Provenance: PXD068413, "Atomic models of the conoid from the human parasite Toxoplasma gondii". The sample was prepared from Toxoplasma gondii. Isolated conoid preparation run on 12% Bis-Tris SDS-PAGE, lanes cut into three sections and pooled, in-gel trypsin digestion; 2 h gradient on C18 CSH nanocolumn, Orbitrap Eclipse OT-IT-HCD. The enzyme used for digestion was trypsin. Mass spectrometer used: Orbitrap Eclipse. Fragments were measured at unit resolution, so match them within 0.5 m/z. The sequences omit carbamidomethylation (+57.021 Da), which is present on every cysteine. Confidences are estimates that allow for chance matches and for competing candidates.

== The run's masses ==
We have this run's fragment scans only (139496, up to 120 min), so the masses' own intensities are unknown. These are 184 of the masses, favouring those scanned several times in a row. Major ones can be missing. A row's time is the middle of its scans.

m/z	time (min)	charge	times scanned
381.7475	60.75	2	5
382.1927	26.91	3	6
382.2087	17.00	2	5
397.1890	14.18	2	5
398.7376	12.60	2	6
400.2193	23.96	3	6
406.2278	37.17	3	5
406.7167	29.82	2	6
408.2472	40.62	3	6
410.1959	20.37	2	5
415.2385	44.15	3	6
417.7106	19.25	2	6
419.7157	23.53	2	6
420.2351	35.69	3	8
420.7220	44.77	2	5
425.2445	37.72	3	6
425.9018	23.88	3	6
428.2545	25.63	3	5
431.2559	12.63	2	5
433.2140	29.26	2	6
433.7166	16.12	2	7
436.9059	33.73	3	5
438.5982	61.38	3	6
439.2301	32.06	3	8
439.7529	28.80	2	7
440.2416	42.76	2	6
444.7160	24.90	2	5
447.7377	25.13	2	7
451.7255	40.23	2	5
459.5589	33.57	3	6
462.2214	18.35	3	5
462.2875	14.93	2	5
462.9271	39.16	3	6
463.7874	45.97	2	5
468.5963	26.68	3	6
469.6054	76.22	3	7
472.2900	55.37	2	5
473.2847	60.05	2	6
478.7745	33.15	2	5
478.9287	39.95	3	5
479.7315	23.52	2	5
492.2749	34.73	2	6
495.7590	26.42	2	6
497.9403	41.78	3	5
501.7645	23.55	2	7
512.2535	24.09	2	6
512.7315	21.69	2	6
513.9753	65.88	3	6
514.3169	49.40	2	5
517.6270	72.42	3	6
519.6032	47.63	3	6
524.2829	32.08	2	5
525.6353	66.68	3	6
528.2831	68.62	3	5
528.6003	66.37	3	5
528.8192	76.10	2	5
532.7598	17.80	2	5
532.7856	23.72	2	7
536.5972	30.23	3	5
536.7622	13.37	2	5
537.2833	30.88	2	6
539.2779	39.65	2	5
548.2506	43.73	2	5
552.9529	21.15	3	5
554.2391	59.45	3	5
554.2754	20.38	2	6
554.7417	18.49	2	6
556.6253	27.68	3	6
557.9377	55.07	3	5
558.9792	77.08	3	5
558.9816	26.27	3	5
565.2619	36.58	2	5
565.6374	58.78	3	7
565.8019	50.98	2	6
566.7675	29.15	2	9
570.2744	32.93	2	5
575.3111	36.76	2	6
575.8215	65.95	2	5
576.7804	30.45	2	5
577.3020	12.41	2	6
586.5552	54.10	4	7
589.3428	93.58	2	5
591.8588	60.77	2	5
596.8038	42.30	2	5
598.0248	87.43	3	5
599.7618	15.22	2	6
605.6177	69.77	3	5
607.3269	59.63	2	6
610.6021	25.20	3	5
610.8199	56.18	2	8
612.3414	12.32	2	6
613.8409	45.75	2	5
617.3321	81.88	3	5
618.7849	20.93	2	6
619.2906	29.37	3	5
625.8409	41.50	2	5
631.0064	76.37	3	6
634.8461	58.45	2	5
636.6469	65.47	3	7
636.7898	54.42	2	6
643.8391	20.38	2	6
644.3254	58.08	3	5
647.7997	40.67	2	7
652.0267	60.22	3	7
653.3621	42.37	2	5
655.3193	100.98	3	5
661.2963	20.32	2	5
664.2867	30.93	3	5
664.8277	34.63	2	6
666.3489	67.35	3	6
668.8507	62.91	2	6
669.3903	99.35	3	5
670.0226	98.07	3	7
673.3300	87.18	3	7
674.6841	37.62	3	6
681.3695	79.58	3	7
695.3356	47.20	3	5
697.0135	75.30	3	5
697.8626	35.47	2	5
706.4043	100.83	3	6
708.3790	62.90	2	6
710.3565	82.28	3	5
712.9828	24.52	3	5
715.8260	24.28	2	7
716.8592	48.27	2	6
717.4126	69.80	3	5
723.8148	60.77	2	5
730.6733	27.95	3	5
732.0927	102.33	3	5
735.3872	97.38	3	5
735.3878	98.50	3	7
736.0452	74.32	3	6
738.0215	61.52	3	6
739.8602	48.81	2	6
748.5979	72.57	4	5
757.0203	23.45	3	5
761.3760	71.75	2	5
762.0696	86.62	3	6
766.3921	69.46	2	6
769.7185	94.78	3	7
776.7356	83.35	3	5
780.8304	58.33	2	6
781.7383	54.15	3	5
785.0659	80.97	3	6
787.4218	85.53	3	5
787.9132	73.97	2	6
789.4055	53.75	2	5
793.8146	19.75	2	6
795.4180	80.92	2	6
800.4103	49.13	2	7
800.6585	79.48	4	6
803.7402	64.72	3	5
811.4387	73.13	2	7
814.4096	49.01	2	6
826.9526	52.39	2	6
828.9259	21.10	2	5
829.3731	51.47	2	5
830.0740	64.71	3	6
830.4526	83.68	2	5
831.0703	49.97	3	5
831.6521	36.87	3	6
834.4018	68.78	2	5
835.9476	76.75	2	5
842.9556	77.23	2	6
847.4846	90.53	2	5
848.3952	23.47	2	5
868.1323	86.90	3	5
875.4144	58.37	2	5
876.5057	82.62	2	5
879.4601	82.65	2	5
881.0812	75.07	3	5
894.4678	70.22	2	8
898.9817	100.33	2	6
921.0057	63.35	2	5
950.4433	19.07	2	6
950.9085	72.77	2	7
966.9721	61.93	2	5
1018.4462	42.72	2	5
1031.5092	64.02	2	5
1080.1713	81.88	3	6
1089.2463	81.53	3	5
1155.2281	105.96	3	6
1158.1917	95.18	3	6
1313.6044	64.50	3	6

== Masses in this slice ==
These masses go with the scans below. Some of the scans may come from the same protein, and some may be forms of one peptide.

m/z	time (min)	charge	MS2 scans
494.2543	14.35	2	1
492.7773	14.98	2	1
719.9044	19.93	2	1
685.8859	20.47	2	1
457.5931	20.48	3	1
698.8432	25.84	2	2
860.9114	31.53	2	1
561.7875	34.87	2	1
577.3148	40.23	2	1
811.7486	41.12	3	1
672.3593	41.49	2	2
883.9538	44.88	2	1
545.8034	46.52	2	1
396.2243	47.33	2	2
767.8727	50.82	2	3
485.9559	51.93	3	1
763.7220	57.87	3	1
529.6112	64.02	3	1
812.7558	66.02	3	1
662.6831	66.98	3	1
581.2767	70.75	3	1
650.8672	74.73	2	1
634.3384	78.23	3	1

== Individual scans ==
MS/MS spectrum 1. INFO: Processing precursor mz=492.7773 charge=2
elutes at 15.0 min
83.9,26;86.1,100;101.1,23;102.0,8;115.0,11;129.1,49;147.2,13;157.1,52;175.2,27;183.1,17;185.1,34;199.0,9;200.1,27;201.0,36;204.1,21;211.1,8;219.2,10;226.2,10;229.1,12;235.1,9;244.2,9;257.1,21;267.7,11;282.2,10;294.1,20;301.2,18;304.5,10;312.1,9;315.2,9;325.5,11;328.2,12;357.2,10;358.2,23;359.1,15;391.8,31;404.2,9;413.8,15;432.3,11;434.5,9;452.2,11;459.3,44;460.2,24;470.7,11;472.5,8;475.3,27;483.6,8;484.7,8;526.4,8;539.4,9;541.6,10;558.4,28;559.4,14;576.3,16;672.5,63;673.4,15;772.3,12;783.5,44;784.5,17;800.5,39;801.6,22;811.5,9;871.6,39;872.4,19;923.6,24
Assignments:
mz,ion
147.2,y1
244.2,y2
301.2,y3
358.2,y4
459.3,y5
558.4,y6
672.5,y7
800.5,y8
871.6,y9
185.1,b2
526.4,b5
129.1,y1-H2O
226.2,y2-H2O
783.5,y8-NH3
157.1,a2
673.4,y7 M+1
784.5,y8-NH3 M+1
801.6,y8 M+1
872.4,y9 M+1
Call: LAQNVTGGPK (99%)
From: Uncharacterized protein (TGRH88_045060, A0A7J6K1A5)

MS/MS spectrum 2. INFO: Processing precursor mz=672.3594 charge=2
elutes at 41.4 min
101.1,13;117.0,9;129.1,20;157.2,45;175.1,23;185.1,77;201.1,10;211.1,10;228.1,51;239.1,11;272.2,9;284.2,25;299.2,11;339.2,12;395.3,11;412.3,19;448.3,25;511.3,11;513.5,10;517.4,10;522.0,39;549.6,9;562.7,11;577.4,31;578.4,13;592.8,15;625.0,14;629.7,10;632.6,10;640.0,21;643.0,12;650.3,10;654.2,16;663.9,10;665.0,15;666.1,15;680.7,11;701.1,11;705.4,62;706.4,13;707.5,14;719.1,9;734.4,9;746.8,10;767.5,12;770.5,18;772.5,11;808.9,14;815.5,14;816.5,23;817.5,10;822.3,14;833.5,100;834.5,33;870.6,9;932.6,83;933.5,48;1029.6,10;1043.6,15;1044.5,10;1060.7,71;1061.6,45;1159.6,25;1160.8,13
Assignments:
mz,ion
175.1,y1
448.3,y3
577.4,y4
705.4,y5
833.5,y6
932.6,y7
1060.7,y8
1159.6,y9
185.1,b2
284.2,b3
412.3,b4
511.3,b5
767.5,b7
815.5,y6-H2O
1043.6,y8-NH3
522.0,y8-H2O²⁺
395.3,b4-NH3
157.2,a2 or y1-H2O
578.4,y4 M+1
706.4,y5 M+1
834.5,y6 M+1
933.5,y7 M+1
1044.5,y8-NH3 M+1
1061.6,y8 M+1
1160.8,y9 M+1
Call: ALVQVQQECLR (99%)
From: Uncharacterized protein (TGRH88_045060, A0A7J6K1A5)

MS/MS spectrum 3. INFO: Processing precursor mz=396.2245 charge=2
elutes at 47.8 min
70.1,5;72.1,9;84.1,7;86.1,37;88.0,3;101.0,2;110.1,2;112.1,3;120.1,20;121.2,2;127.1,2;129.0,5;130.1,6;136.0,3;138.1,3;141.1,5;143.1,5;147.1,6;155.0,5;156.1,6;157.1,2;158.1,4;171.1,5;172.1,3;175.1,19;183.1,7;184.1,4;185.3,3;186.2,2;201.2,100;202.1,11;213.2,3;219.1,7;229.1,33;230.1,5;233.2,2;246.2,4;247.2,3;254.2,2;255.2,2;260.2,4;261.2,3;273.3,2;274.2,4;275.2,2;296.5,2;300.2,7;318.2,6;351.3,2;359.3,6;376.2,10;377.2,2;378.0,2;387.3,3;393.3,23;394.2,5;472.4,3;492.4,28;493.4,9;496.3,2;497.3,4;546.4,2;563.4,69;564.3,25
Assignments:
mz,ion
175.1,y1
246.2,y2
393.3,y3
492.4,y4
563.4,y5
229.1,b2
300.2,b3
158.1,y1-NH3
376.2,y3-NH3
201.2,a2
72.1,immonium V
86.1,immonium L/I
120.1,immonium F
377.2,y3-NH3 M+1
394.2,y3 M+1
493.4,y4 M+1
564.3,y5 M+1
Call: DLAVFAR (80%)
From: Uncharacterized protein (TGRH88_045060, A0A7J6K1A5), if the peptide is right

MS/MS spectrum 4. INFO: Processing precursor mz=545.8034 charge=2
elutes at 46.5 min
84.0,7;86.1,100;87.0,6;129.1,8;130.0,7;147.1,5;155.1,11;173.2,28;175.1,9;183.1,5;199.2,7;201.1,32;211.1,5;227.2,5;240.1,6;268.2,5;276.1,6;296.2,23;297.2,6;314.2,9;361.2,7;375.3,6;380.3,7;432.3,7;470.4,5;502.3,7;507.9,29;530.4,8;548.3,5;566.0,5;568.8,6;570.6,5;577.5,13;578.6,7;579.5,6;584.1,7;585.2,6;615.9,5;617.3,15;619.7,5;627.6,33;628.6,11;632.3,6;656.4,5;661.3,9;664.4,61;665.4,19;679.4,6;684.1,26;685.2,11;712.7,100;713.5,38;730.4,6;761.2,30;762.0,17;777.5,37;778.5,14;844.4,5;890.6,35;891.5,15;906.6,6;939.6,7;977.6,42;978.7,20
Assignments:
mz,ion
147.1,y1
276.1,y2
375.3,y3
577.5,y5
664.4,y6
777.5,y7
890.6,y8
977.6,y9
201.1,b2
314.2,b3
183.1,b2-H2O
296.2,b3-H2O
173.2,a2
578.6,y5 M+1
665.4,y6 M+1
778.5,y7 M+1
891.5,y8 M+1
978.7,y9 M+1
Call: ISLLSSDVEK (99%)
From: Uncharacterized protein (TGRH88_045060, A0A7J6K1A5)

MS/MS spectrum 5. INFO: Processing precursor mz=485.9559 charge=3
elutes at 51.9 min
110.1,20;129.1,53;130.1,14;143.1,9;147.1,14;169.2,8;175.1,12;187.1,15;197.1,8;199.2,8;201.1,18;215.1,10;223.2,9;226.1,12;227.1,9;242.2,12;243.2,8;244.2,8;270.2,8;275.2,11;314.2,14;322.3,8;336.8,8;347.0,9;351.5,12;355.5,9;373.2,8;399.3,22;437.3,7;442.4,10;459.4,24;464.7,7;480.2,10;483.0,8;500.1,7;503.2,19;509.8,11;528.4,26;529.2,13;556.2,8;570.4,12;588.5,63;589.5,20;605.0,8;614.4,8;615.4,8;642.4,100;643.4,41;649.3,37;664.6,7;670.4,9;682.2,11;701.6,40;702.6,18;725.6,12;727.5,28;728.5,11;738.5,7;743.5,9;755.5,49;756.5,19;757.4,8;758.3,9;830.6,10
Assignments:
mz,ion
147.1,y1
275.2,y2
459.4,y4
588.5,y5
701.6,y6
351.5,y6²⁺
464.7,y8²⁺
270.2,b2
399.3,b3
528.4,b4
642.4,b5
755.5,b6
437.3,b11³⁺
442.4,y4-NH3
570.4,y5-H2O
738.5,b6-NH3
614.4,a5
129.1,a1 or y1-H2O
480.2,precursor-H2O³⁺
589.5,y5 M+1
643.4,b5 M+1
702.6,y6 M+1
756.5,b6 M+1
Call: RIEENILEALKK (99%)
From: Uncharacterized protein (TGRH88_045060, A0A7J6K1A5)

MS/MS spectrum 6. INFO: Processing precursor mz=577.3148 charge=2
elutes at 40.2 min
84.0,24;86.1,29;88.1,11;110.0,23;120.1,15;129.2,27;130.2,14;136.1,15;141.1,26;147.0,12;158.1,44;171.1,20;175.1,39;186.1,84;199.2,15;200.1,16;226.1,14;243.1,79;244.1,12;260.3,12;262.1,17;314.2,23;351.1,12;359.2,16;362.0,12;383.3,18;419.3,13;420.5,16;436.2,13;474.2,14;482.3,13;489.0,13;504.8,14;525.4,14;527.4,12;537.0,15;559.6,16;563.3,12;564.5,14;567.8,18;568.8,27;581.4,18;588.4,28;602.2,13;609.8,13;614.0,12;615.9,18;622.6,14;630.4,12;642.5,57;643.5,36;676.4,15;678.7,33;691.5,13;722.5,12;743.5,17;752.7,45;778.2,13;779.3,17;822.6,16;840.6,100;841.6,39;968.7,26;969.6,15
Assignments:
mz,ion
147.0,y1
260.3,y2
359.2,y3
642.5,y6
743.5,y7
840.6,y8
968.7,y10
186.1,b2
243.1,b3
314.2,b4
129.2,y1-H2O
527.4,y5-H2O
226.1,b3-NH3
158.1,a2
383.3,a5
86.1,immonium L/I
841.6,y8 M+1
969.6,y10 M+1
Call: NAGAPTPADVLK (99%)
From: Uncharacterized protein (TGRH88_045060, A0A7J6K1A5)

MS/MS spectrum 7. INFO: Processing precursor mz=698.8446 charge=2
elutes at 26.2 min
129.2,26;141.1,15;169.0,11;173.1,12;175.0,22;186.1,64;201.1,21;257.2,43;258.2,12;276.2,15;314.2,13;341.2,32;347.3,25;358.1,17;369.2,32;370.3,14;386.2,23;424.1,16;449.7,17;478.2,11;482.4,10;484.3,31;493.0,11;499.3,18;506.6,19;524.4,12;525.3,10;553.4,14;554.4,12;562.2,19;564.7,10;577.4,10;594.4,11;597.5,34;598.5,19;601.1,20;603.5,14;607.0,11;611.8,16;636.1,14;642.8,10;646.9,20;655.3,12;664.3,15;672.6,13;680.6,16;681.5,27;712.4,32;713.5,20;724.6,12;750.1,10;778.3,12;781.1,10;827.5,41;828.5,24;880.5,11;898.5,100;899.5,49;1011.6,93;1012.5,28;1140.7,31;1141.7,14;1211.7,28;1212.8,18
Assignments:
mz,ion
175.0,y1
276.2,y2
347.3,y3
484.3,y4
597.5,y5
712.4,y6
827.5,y7
898.5,y8
1011.6,y9
506.6,y9²⁺
1140.7,y10
1211.7,y11
186.1,b2
257.2,b3
386.2,b4
499.3,b5
880.5,y8-H2O
169.0,b2-NH3
369.2,b4-NH3
482.4,b5-NH3
553.4,b6-NH3
358.1,a4
828.5,y7 M+1
899.5,y8 M+1
1012.5,y9 M+1
1141.7,y10 M+1
1212.8,y11 M+1
Call: ANAELADDLHATR (99%)
From: Uncharacterized protein (TGRH88_045060, A0A7J6K1A5)

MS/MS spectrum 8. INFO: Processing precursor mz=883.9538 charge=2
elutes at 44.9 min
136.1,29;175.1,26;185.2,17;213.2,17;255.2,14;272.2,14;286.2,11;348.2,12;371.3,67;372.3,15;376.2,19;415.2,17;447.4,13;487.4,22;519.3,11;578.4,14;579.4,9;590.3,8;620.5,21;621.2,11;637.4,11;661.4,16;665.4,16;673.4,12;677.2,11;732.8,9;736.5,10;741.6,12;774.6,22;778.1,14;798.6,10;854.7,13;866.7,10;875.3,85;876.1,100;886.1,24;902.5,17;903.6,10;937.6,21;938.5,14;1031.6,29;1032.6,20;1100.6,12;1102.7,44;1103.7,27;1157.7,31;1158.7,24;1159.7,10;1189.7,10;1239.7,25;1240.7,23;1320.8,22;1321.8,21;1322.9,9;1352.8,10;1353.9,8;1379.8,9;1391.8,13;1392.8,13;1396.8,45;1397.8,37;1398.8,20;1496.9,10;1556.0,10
Assignments:
mz,ion
175.1,y1
519.3,y4
590.3,y5
661.4,y6
774.6,y7
902.5,y8
1031.6,y9
1102.7,y10
1239.7,y11
620.5,y11²⁺
1352.8,y12
677.2,y12²⁺
741.6,y13²⁺
286.2,b3
415.2,b4
665.4,b6
736.5,b7
637.4,a6
875.3,precursor-H2O²⁺
903.6,y8 M+1
1032.6,y9 M+1
1103.7,y10 M+1
1240.7,y11 M+1
1353.9,y12 M+1
Call: TAIELHAEQLAASQER (99%)
From: Uncharacterized protein (TGRH88_045060, A0A7J6K1A5)

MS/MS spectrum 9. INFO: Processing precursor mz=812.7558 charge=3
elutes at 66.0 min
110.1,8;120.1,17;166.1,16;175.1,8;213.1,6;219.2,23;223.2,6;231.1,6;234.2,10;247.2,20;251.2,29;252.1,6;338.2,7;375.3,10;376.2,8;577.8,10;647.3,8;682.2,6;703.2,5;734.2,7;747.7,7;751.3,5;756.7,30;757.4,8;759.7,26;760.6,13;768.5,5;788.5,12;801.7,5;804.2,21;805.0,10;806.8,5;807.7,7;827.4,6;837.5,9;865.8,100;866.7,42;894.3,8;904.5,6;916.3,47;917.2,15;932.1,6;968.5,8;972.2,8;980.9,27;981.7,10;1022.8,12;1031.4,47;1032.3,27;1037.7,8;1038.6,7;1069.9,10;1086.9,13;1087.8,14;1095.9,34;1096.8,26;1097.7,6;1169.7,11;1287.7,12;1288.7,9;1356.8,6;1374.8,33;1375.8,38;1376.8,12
Assignments:
mz,ion
175.1,y1
375.3,y3
703.2,y13²⁺
759.7,y14²⁺
865.8,y16²⁺
916.3,y17²⁺
980.9,y18²⁺
1095.9,y20²⁺
247.2,b2
804.2,b7
807.7,y15-H2O²⁺
1031.4,b19²⁺ or y19²⁺
1086.9,y20-NH3²⁺ or y20-H2O²⁺
806.8,precursor-H2O³⁺
110.1,immonium H
120.1,immonium F
Call: VFETETPDLTGHLRPVPGDSLR (90%)
From: Uncharacterized protein (TGRH88_045060, A0A7J6K1A5)

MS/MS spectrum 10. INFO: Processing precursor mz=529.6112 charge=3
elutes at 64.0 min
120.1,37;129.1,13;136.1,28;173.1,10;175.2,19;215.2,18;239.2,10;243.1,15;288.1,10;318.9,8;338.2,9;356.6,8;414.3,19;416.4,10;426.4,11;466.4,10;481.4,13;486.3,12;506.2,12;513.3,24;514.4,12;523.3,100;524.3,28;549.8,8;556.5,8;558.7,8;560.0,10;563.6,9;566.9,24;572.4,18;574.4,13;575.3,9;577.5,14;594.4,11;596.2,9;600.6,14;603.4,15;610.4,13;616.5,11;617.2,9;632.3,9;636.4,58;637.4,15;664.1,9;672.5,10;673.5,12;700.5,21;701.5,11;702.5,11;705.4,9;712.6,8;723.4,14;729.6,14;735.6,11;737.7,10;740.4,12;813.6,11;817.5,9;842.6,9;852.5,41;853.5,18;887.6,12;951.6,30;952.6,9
Assignments:
mz,ion
175.2,y1
338.2,y2
466.4,y3
523.3,y4
636.4,y5
318.9,y5²⁺
735.6,y6
737.7,y12²⁺
243.1,b2
481.4,b4
594.4,b5
723.4,b6
852.5,b7
951.6,b8
705.4,b6-H2O
616.5,b11-H2O²⁺
215.2,a2
136.1,immonium Y
524.3,y4 M+1
637.4,y5 M+1
853.5,b7 M+1
952.6,b8 M+1
Call: LETHLEEVLGQYR (99%)
From: Uncharacterized protein (TGRH88_045060, A0A7J6K1A5)

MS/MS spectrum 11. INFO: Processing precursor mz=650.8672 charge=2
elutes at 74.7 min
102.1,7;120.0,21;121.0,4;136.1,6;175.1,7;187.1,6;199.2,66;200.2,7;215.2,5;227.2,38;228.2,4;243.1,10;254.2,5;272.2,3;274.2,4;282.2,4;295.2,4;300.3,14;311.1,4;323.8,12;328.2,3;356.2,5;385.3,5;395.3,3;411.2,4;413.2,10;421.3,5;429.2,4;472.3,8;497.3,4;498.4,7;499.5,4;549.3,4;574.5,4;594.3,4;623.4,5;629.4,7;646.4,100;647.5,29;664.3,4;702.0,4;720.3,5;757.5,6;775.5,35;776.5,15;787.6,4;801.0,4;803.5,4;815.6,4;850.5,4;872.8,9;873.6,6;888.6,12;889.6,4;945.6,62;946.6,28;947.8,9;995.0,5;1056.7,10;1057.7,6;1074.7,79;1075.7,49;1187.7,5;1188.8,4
Assignments:
mz,ion
175.1,y1
274.2,y2
421.3,y3
549.3,y4
646.4,y5
323.8,y5²⁺
775.5,y6
888.6,y7
945.6,y8
1074.7,y9
1187.7,y10
227.2,b2
356.2,b3
413.2,b4
629.4,y5-NH3
757.5,y6-H2O
1056.7,y9-H2O
395.3,b4-H2O
199.2,a2
328.2,a3
385.3,a4
498.4,a5
120.0,immonium F
647.5,y5 M+1
776.5,y6 M+1
889.6,y7 M+1
946.6,y8 M+1
1057.7,y9-H2O M+1
1075.7,y9 M+1
1188.8,y10 M+1
Call: LLEGLEPQFVR (99%)
From: Uncharacterized protein (TGRH88_045060, A0A7J6K1A5)

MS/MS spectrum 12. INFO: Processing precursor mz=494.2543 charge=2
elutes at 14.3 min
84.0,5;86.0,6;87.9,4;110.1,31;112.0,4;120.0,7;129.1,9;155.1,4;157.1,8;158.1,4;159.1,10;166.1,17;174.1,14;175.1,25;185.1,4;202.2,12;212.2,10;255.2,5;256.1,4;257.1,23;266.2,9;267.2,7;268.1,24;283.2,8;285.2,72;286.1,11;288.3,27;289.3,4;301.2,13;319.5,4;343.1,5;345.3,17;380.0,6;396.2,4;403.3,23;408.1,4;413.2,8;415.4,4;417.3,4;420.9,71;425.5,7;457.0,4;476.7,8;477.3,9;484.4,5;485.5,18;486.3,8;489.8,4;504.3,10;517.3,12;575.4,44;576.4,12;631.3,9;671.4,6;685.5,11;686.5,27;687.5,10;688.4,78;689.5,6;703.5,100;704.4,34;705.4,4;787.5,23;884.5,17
Assignments:
mz,ion
175.1,y1
288.3,y2
417.3,y3
504.3,y4
575.4,y5
703.5,y6
420.9,y7²⁺
285.2,b2
413.2,b3
484.4,b4
686.5,y6-NH3
396.2,b3-NH3
257.1,a2
485.5,precursor-H2O²⁺
86.0,immonium L/I
110.1,immonium H
576.4,y5 M+1
687.5,y6-NH3 M+1
704.4,y6 M+1
Call: FHQASELR (99%)
From: Uncharacterized protein (TGRH88_045060, A0A7J6K1A5)

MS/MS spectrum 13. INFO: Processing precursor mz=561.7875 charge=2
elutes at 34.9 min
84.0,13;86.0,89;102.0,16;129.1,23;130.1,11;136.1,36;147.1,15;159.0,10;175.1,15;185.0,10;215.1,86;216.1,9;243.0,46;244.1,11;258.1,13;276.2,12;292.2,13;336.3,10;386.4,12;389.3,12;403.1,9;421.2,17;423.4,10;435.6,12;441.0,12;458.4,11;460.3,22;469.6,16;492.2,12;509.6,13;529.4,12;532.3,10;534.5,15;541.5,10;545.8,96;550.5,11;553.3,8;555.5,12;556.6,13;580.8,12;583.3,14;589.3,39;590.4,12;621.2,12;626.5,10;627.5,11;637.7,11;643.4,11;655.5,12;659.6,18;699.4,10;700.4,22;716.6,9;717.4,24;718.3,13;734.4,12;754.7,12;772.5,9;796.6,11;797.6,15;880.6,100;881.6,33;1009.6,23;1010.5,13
Assignments:
mz,ion
147.1,y1
276.2,y2
389.3,y3
460.3,y4
589.3,y5
717.4,y6
880.6,y7
441.0,y7²⁺
1009.6,y8
243.0,b2
534.5,b4
734.4,b6
129.1,y1-H2O
258.1,y2-H2O
699.4,y6-H2O
700.4,y6-NH3
215.1,a2
136.1,immonium Y
590.4,y5 M+1
718.3,y6 M+1
881.6,y7 M+1
1010.5,y8 M+1
Call: LEYQEALEK (99%)
From: Uncharacterized protein (TGRH88_045060, A0A7J6K1A5)

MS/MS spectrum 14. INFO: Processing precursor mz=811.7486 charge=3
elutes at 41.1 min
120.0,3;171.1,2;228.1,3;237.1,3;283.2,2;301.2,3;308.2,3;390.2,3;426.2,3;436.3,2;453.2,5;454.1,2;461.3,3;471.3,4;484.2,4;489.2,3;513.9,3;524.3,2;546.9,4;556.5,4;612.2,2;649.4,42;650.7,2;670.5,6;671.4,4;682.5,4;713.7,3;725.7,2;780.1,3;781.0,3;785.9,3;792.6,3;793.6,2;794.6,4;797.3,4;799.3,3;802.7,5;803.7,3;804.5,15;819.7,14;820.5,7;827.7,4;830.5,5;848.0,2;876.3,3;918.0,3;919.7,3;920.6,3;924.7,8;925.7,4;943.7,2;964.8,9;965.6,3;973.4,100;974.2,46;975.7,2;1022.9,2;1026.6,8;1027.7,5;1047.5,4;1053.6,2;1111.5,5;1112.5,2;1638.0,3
Assignments:
mz,ion
670.5,y7
830.5,y8
1026.6,y10
513.9,y10²⁺
1638.0,y16
819.7,y16²⁺
876.3,y17²⁺
924.7,y18²⁺
973.4,y19²⁺
649.4,y19³⁺
1022.9,y20²⁺
390.2,b5
489.2,b6
802.7,b17²⁺
471.3,b6-H2O
1027.7,y10 M+1
Call: GSTSGVPPLPNASNKPVCPAAGQAR (90%)
From: Uncharacterized protein (TGRH88_045060, A0A7J6K1A5)

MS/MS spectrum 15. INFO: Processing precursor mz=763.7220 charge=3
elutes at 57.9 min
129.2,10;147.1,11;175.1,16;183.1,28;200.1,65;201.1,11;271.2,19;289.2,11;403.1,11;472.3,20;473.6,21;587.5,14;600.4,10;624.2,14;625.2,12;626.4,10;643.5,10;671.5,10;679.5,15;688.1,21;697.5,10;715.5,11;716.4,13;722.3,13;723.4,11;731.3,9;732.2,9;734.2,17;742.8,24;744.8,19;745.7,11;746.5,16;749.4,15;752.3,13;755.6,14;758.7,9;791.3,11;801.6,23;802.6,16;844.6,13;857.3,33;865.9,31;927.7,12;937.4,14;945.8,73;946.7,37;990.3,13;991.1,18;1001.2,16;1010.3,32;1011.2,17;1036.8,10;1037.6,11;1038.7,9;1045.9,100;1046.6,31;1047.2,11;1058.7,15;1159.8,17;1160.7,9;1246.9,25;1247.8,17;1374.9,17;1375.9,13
Assignments:
mz,ion
175.1,y1
472.3,y4
587.5,y5
715.5,y6
844.6,y7
473.6,y8²⁺
1058.7,y9
1159.8,y10
1246.9,y11
624.2,y11²⁺
1374.9,y12
688.1,y12²⁺
744.8,y13²⁺
801.6,y14²⁺
865.9,y15²⁺
1010.3,y17²⁺
1045.9,y18²⁺
200.1,b2
271.2,b3
927.7,y8-H2O
1036.8,y18-H2O²⁺
671.5,b6-NH3
697.5,y6-H2O or y18³⁺
945.8,y8 or y16²⁺
1160.7,y10 M+1
1247.8,y11 M+1
1375.9,y12 M+1
Call: AQAECQNLQSTITEKDALLR (99%)
From: Uncharacterized protein (TGRH88_045060, A0A7J6K1A5)

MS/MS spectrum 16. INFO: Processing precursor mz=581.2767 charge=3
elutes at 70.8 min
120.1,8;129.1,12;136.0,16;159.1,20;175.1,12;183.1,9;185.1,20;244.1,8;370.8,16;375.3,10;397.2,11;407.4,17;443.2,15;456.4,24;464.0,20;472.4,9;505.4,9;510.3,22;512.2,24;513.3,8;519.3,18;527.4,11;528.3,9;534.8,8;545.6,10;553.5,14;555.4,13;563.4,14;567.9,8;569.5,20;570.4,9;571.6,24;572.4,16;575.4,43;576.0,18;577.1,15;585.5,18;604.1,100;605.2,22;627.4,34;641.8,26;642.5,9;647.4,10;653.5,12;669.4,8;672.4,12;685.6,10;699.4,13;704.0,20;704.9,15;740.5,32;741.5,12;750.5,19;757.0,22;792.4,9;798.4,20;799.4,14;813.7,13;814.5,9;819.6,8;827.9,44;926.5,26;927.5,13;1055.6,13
Assignments:
mz,ion
175.1,y1
375.3,y3
512.2,y4
627.4,y5
740.5,y6
926.5,y7
464.0,y7²⁺
1055.6,y8
585.5,y9²⁺
641.8,y10²⁺
699.4,y11²⁺
757.0,y12²⁺
443.2,b4-NH3
669.4,b6-H2O
575.4,precursor-H2O³⁺
159.1,immonium W
513.3,y4 M+1
741.5,y6 M+1
927.5,y7 M+1
Call: QTDDLNEWLDHSIR (99%)
From: Uncharacterized protein (TGRH88_045060, A0A7J6K1A5)

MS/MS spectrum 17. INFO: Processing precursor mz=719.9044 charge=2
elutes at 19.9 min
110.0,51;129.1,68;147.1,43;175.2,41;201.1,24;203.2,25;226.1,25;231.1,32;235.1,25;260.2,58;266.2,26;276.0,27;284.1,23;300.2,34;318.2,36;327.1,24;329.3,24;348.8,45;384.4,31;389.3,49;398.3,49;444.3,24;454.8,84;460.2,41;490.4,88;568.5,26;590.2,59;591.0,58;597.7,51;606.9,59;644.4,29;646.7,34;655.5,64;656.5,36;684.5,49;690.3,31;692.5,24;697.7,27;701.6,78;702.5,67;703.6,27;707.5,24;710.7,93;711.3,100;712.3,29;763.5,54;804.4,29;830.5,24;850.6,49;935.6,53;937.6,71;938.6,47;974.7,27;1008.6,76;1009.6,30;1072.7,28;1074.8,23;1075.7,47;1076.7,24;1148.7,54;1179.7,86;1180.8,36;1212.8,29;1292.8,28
Assignments:
mz,ion
147.1,y1
260.2,y2
389.3,y3
460.2,y4
644.4,y6
348.8,b6²⁺
1179.7,b11
1292.8,b12
129.1,y1-H2O
711.3,precursor-H2O²⁺
110.0,immonium H
1180.8,b11 M+1
Call: TREHTAVLAAELK (90%)
From: Uncharacterized protein (TGRH88_045060, A0A7J6K1A5)

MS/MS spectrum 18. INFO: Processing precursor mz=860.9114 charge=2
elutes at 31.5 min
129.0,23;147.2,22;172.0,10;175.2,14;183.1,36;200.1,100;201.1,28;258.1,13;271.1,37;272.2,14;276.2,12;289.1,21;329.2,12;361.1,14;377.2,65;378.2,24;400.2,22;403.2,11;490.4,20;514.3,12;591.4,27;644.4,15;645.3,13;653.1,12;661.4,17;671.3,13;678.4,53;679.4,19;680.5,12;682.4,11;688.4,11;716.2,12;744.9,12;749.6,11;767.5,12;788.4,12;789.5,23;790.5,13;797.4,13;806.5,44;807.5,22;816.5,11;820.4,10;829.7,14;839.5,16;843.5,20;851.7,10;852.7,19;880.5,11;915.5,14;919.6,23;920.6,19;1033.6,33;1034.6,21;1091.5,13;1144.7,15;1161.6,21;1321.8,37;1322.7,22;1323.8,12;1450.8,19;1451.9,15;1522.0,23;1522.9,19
Against scan 15, this peptide measures about 568.34 Da lighter. The peaks in common include that scan's b2 and b3. Moved by the same mass: that scan's y6 to 147.2 (y1 here), y7 to 276.2 (y2 here), y9 to 490.4 (y4 here), y10 to 591.4 (y5 here), y11 to 678.4 (y6 here).
Assignments:
mz,ion
147.2,y1
276.2,y2
377.2,y3
490.4,y4
591.4,y5
678.4,y6
806.5,y7
919.6,y8
1033.6,y9
1161.6,y10
1321.8,y11
1450.8,y12
200.1,b2
271.1,b3
400.2,b4
688.4,b6
915.5,b8
789.5,y7-NH3
183.1,b2-NH3
671.3,b6-NH3
661.4,y6-NH3 or y11²⁺
378.2,y3 M+1
679.4,y6 M+1
790.5,y7-NH3 M+1
807.5,y7 M+1
1034.6,y9 M+1
1322.7,y11 M+1
1451.9,y12 M+1
Call: AQAECQNLQSTITEK (99%)
From: Uncharacterized protein (TGRH88_045060, A0A7J6K1A5)

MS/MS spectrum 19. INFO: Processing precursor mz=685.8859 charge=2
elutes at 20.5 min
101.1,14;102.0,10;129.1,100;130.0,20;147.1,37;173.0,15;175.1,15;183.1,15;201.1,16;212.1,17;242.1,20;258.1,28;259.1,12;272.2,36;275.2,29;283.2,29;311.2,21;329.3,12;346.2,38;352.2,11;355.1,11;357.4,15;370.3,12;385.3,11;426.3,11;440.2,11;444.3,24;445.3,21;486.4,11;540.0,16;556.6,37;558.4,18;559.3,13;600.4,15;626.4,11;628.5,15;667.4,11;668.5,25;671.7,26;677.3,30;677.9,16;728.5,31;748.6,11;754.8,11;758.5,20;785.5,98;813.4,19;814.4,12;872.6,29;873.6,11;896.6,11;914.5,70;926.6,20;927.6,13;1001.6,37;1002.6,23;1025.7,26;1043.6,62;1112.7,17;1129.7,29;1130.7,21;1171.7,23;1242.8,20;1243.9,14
Assignments:
mz,ion
147.1,y1
275.2,y3
346.2,y4
558.4,y6
758.5,y8
872.6,y9
1001.6,y10
1129.7,y11
1242.8,y12
242.1,b2
370.3,b3
813.4,b7
926.6,b8
1025.7,b9
129.1,y1-H2O
201.1,y2-NH3
258.1,y3-NH3
329.3,y4-NH3
1112.7,y11-NH3
352.2,b3-H2O
667.4,b6-NH3
101.1,a1
677.3,precursor-H2O²⁺
814.4,b7 M+1
873.6,y9 M+1
927.6,b8 M+1
1002.6,y10 M+1
1130.7,y11 M+1
1243.9,y12 M+1
Call: KLQENAEIVAGAK (99%)
From: Uncharacterized protein (TGRH88_045060, A0A7J6K1A5)

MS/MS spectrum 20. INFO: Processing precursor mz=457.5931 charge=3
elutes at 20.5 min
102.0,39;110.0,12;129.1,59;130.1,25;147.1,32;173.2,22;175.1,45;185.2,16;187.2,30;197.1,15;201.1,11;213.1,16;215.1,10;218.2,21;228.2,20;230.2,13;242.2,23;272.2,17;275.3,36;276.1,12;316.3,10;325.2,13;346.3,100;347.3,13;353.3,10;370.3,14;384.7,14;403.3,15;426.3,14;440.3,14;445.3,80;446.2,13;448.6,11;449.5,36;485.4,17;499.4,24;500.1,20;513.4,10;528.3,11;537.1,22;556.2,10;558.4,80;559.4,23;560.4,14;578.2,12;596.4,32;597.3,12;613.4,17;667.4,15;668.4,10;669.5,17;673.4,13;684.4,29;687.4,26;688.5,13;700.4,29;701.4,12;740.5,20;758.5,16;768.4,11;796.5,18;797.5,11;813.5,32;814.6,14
Same neutral mass as scan 19, at another charge and at about the same time. The peaks in common include scan 19's b2, b3, b7, y1, y3, y4, y6 and y8.
Assignments:
mz,ion
147.1,y1
218.2,y2
275.3,y3
346.3,y4
445.3,y5
558.4,y6
687.4,y7
758.5,y8
242.2,b2
370.3,b3
499.4,b4
613.4,b5
684.4,b6
813.5,b7
513.4,b9²⁺
129.1,y1-H2O
353.3,b3-NH3
596.4,b5-NH3
446.2,y5 M+1
559.4,y6 M+1
597.3,b5-NH3 M+1
688.5,y7 M+1
814.6,b7 M+1
Call: KLQENAEIVAGAK (99%)
From: Uncharacterized protein (TGRH88_045060, A0A7J6K1A5)

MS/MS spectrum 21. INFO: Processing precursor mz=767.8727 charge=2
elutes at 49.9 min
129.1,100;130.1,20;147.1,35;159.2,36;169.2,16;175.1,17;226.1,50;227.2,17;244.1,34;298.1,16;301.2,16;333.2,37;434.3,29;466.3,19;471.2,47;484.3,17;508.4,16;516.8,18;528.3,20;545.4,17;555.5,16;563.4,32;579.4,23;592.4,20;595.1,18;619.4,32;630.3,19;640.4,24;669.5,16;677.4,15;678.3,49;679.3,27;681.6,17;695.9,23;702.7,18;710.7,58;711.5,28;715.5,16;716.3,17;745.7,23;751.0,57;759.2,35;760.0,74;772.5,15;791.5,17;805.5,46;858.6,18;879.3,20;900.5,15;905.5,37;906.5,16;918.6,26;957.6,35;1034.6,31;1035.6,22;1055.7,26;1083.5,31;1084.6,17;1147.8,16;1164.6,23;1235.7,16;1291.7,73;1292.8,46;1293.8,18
Assignments:
mz,ion
147.1,y1
333.2,y2
434.3,y3
563.4,y4
678.3,y5
791.5,y6
905.5,y7
1034.6,y8
1147.8,y9
1291.7,y11
710.7,y12²⁺
244.1,b2
301.2,b3
630.3,b6
129.1,y1-H2O
545.4,y4-H2O
226.1,b2-H2O
484.3,b5-NH3
1083.5,b10-H2O
759.2,precursor-H2O²⁺
159.2,immonium W
679.3,y5 M+1
906.5,y7 M+1
1035.6,y8 M+1
1292.8,y11 M+1
Call: DKGSLENLDETWK (99%)
From: Uncharacterized protein (TGRH88_045060, A0A7J6K1A5)

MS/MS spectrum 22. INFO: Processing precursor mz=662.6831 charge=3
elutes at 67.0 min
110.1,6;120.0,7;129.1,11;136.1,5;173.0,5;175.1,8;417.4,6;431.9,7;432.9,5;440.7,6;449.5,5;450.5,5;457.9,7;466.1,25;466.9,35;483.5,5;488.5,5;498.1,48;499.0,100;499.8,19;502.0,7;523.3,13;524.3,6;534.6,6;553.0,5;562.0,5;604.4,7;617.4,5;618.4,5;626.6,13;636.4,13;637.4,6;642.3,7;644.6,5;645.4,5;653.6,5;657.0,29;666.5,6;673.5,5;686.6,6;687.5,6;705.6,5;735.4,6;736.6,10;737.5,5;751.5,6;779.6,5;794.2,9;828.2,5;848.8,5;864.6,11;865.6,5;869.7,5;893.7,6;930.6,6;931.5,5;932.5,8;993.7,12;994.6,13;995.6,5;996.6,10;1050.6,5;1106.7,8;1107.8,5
Against scan 10, the neutral mass is about 399.22 Da heavier. Shared peaks include that scan's y1, y3, y4, y5 and y6. Shifted by that mass: that scan's b2 to 642.3 (b6 here).
Assignments:
mz,ion
175.1,y1
466.1,y3
523.3,y4
636.4,y5
735.4,y6
864.6,y7
1106.7,y9
794.2,y13²⁺
893.7,y15²⁺
642.3,b6
562.0,b10²⁺
626.6,b11²⁺
993.7,y8 or b9
657.0,precursor-H2O³⁺
110.1,immonium H
136.1,immonium Y
524.3,y4 M+1
637.4,y5 M+1
865.6,y7 M+1
1107.8,y9 M+1
Call: EAAKLETHLEEVLGQYR (99%)
From: Uncharacterized protein (TGRH88_045060, A0A7J6K1A5)

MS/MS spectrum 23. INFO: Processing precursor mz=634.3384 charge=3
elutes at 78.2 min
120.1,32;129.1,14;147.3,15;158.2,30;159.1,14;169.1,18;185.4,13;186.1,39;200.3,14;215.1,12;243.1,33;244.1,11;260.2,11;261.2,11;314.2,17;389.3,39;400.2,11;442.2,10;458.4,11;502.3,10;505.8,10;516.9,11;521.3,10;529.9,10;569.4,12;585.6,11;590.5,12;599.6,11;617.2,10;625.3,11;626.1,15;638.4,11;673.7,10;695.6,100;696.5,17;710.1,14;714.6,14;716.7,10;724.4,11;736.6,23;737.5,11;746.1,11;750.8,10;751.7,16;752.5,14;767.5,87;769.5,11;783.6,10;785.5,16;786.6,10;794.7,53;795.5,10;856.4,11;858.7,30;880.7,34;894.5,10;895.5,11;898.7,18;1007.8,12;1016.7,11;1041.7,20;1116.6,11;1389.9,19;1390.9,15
Compared with scan 6, the neutral mass is about 747.38 Da heavier. Shared peaks include that scan's b2, b3, b4, y1 and y2. Moved by the same mass: that scan's y6 to 1389.9 (y12 here).
Assignments:
mz,ion
147.3,y1
260.2,y2
389.3,y3
1007.8,y8
1389.9,y12
695.6,y12²⁺
746.1,y13²⁺
794.7,y14²⁺
858.7,y16²⁺
186.1,b2
243.1,b3
314.2,b4
785.5,y14-H2O²⁺
169.1,b2-NH3
158.2,a2
894.5,b10 or y7
120.1,immonium F
1390.9,y12 M+1
Call: NAGAPTPADVLKTEFELK (99%)
From: Uncharacterized protein (TGRH88_045060, A0A7J6K1A5)

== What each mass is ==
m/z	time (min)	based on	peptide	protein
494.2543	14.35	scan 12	FHQASELR	Uncharacterized protein (A0A7J6K1A5)
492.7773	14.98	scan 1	LAQNVTGGPK	Uncharacterized protein (A0A7J6K1A5)
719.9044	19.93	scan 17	TREHTAVLAAELK	Uncharacterized protein (A0A7J6K1A5)
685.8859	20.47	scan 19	KLQENAEIVAGAK	Uncharacterized protein (A0A7J6K1A5)
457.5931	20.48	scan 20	KLQENAEIVAGAK	Uncharacterized protein (A0A7J6K1A5)
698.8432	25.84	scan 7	ANAELADDLHATR	Uncharacterized protein (A0A7J6K1A5)
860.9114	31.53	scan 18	AQAECQNLQSTITEK	Uncharacterized protein (A0A7J6K1A5)
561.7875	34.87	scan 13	LEYQEALEK	Uncharacterized protein (A0A7J6K1A5)
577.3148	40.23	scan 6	NAGAPTPADVLK	Uncharacterized protein (A0A7J6K1A5)
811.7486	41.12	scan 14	GSTSGVPPLPNASNKPVCPAAGQAR	Uncharacterized protein (A0A7J6K1A5)
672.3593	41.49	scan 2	ALVQVQQECLR	Uncharacterized protein (A0A7J6K1A5)
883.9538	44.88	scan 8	TAIELHAEQLAASQER	Uncharacterized protein (A0A7J6K1A5)
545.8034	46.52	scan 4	ISLLSSDVEK	Uncharacterized protein (A0A7J6K1A5)
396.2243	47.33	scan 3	DLAVFAR (uncertain)	Uncharacterized protein (A0A7J6K1A5), if the peptide is right
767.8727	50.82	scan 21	DKGSLENLDETWK	Uncharacterized protein (A0A7J6K1A5)
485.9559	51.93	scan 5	RIEENILEALKK	Uncharacterized protein (A0A7J6K1A5)
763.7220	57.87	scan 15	AQAECQNLQSTITEKDALLR	Uncharacterized protein (A0A7J6K1A5)
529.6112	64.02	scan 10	LETHLEEVLGQYR	Uncharacterized protein (A0A7J6K1A5)
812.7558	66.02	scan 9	VFETETPDLTGHLRPVPGDSLR	Uncharacterized protein (A0A7J6K1A5)
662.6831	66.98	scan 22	EAAKLETHLEEVLGQYR	Uncharacterized protein (A0A7J6K1A5)
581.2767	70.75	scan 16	QTDDLNEWLDHSIR	Uncharacterized protein (A0A7J6K1A5)
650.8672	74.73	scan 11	LLEGLEPQFVR	Uncharacterized protein (A0A7J6K1A5)
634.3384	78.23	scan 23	NAGAPTPADVLKTEFELK	Uncharacterized protein (A0A7J6K1A5)

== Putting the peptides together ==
- Scans 1, 2, 4, 5, 6, 7, 8, 9, 10, 11, 12, 13, 14, 15, 16, 17, 18, 19, 20, 21, 22 and 23: 21 peptides of Uncharacterized protein (TGRH88_045060, A0A7J6K1A5). These scans cover residues 59-83, 112-133, 218-231, 261-269, 295-314, 372-381, 385-402, 466-476, 502-524, 585-601, 634-646, 652-667, 680-691, 752-764, 772-784, 820-830 and 850-857 of its 2041 residues. Scan 3 may belong here too.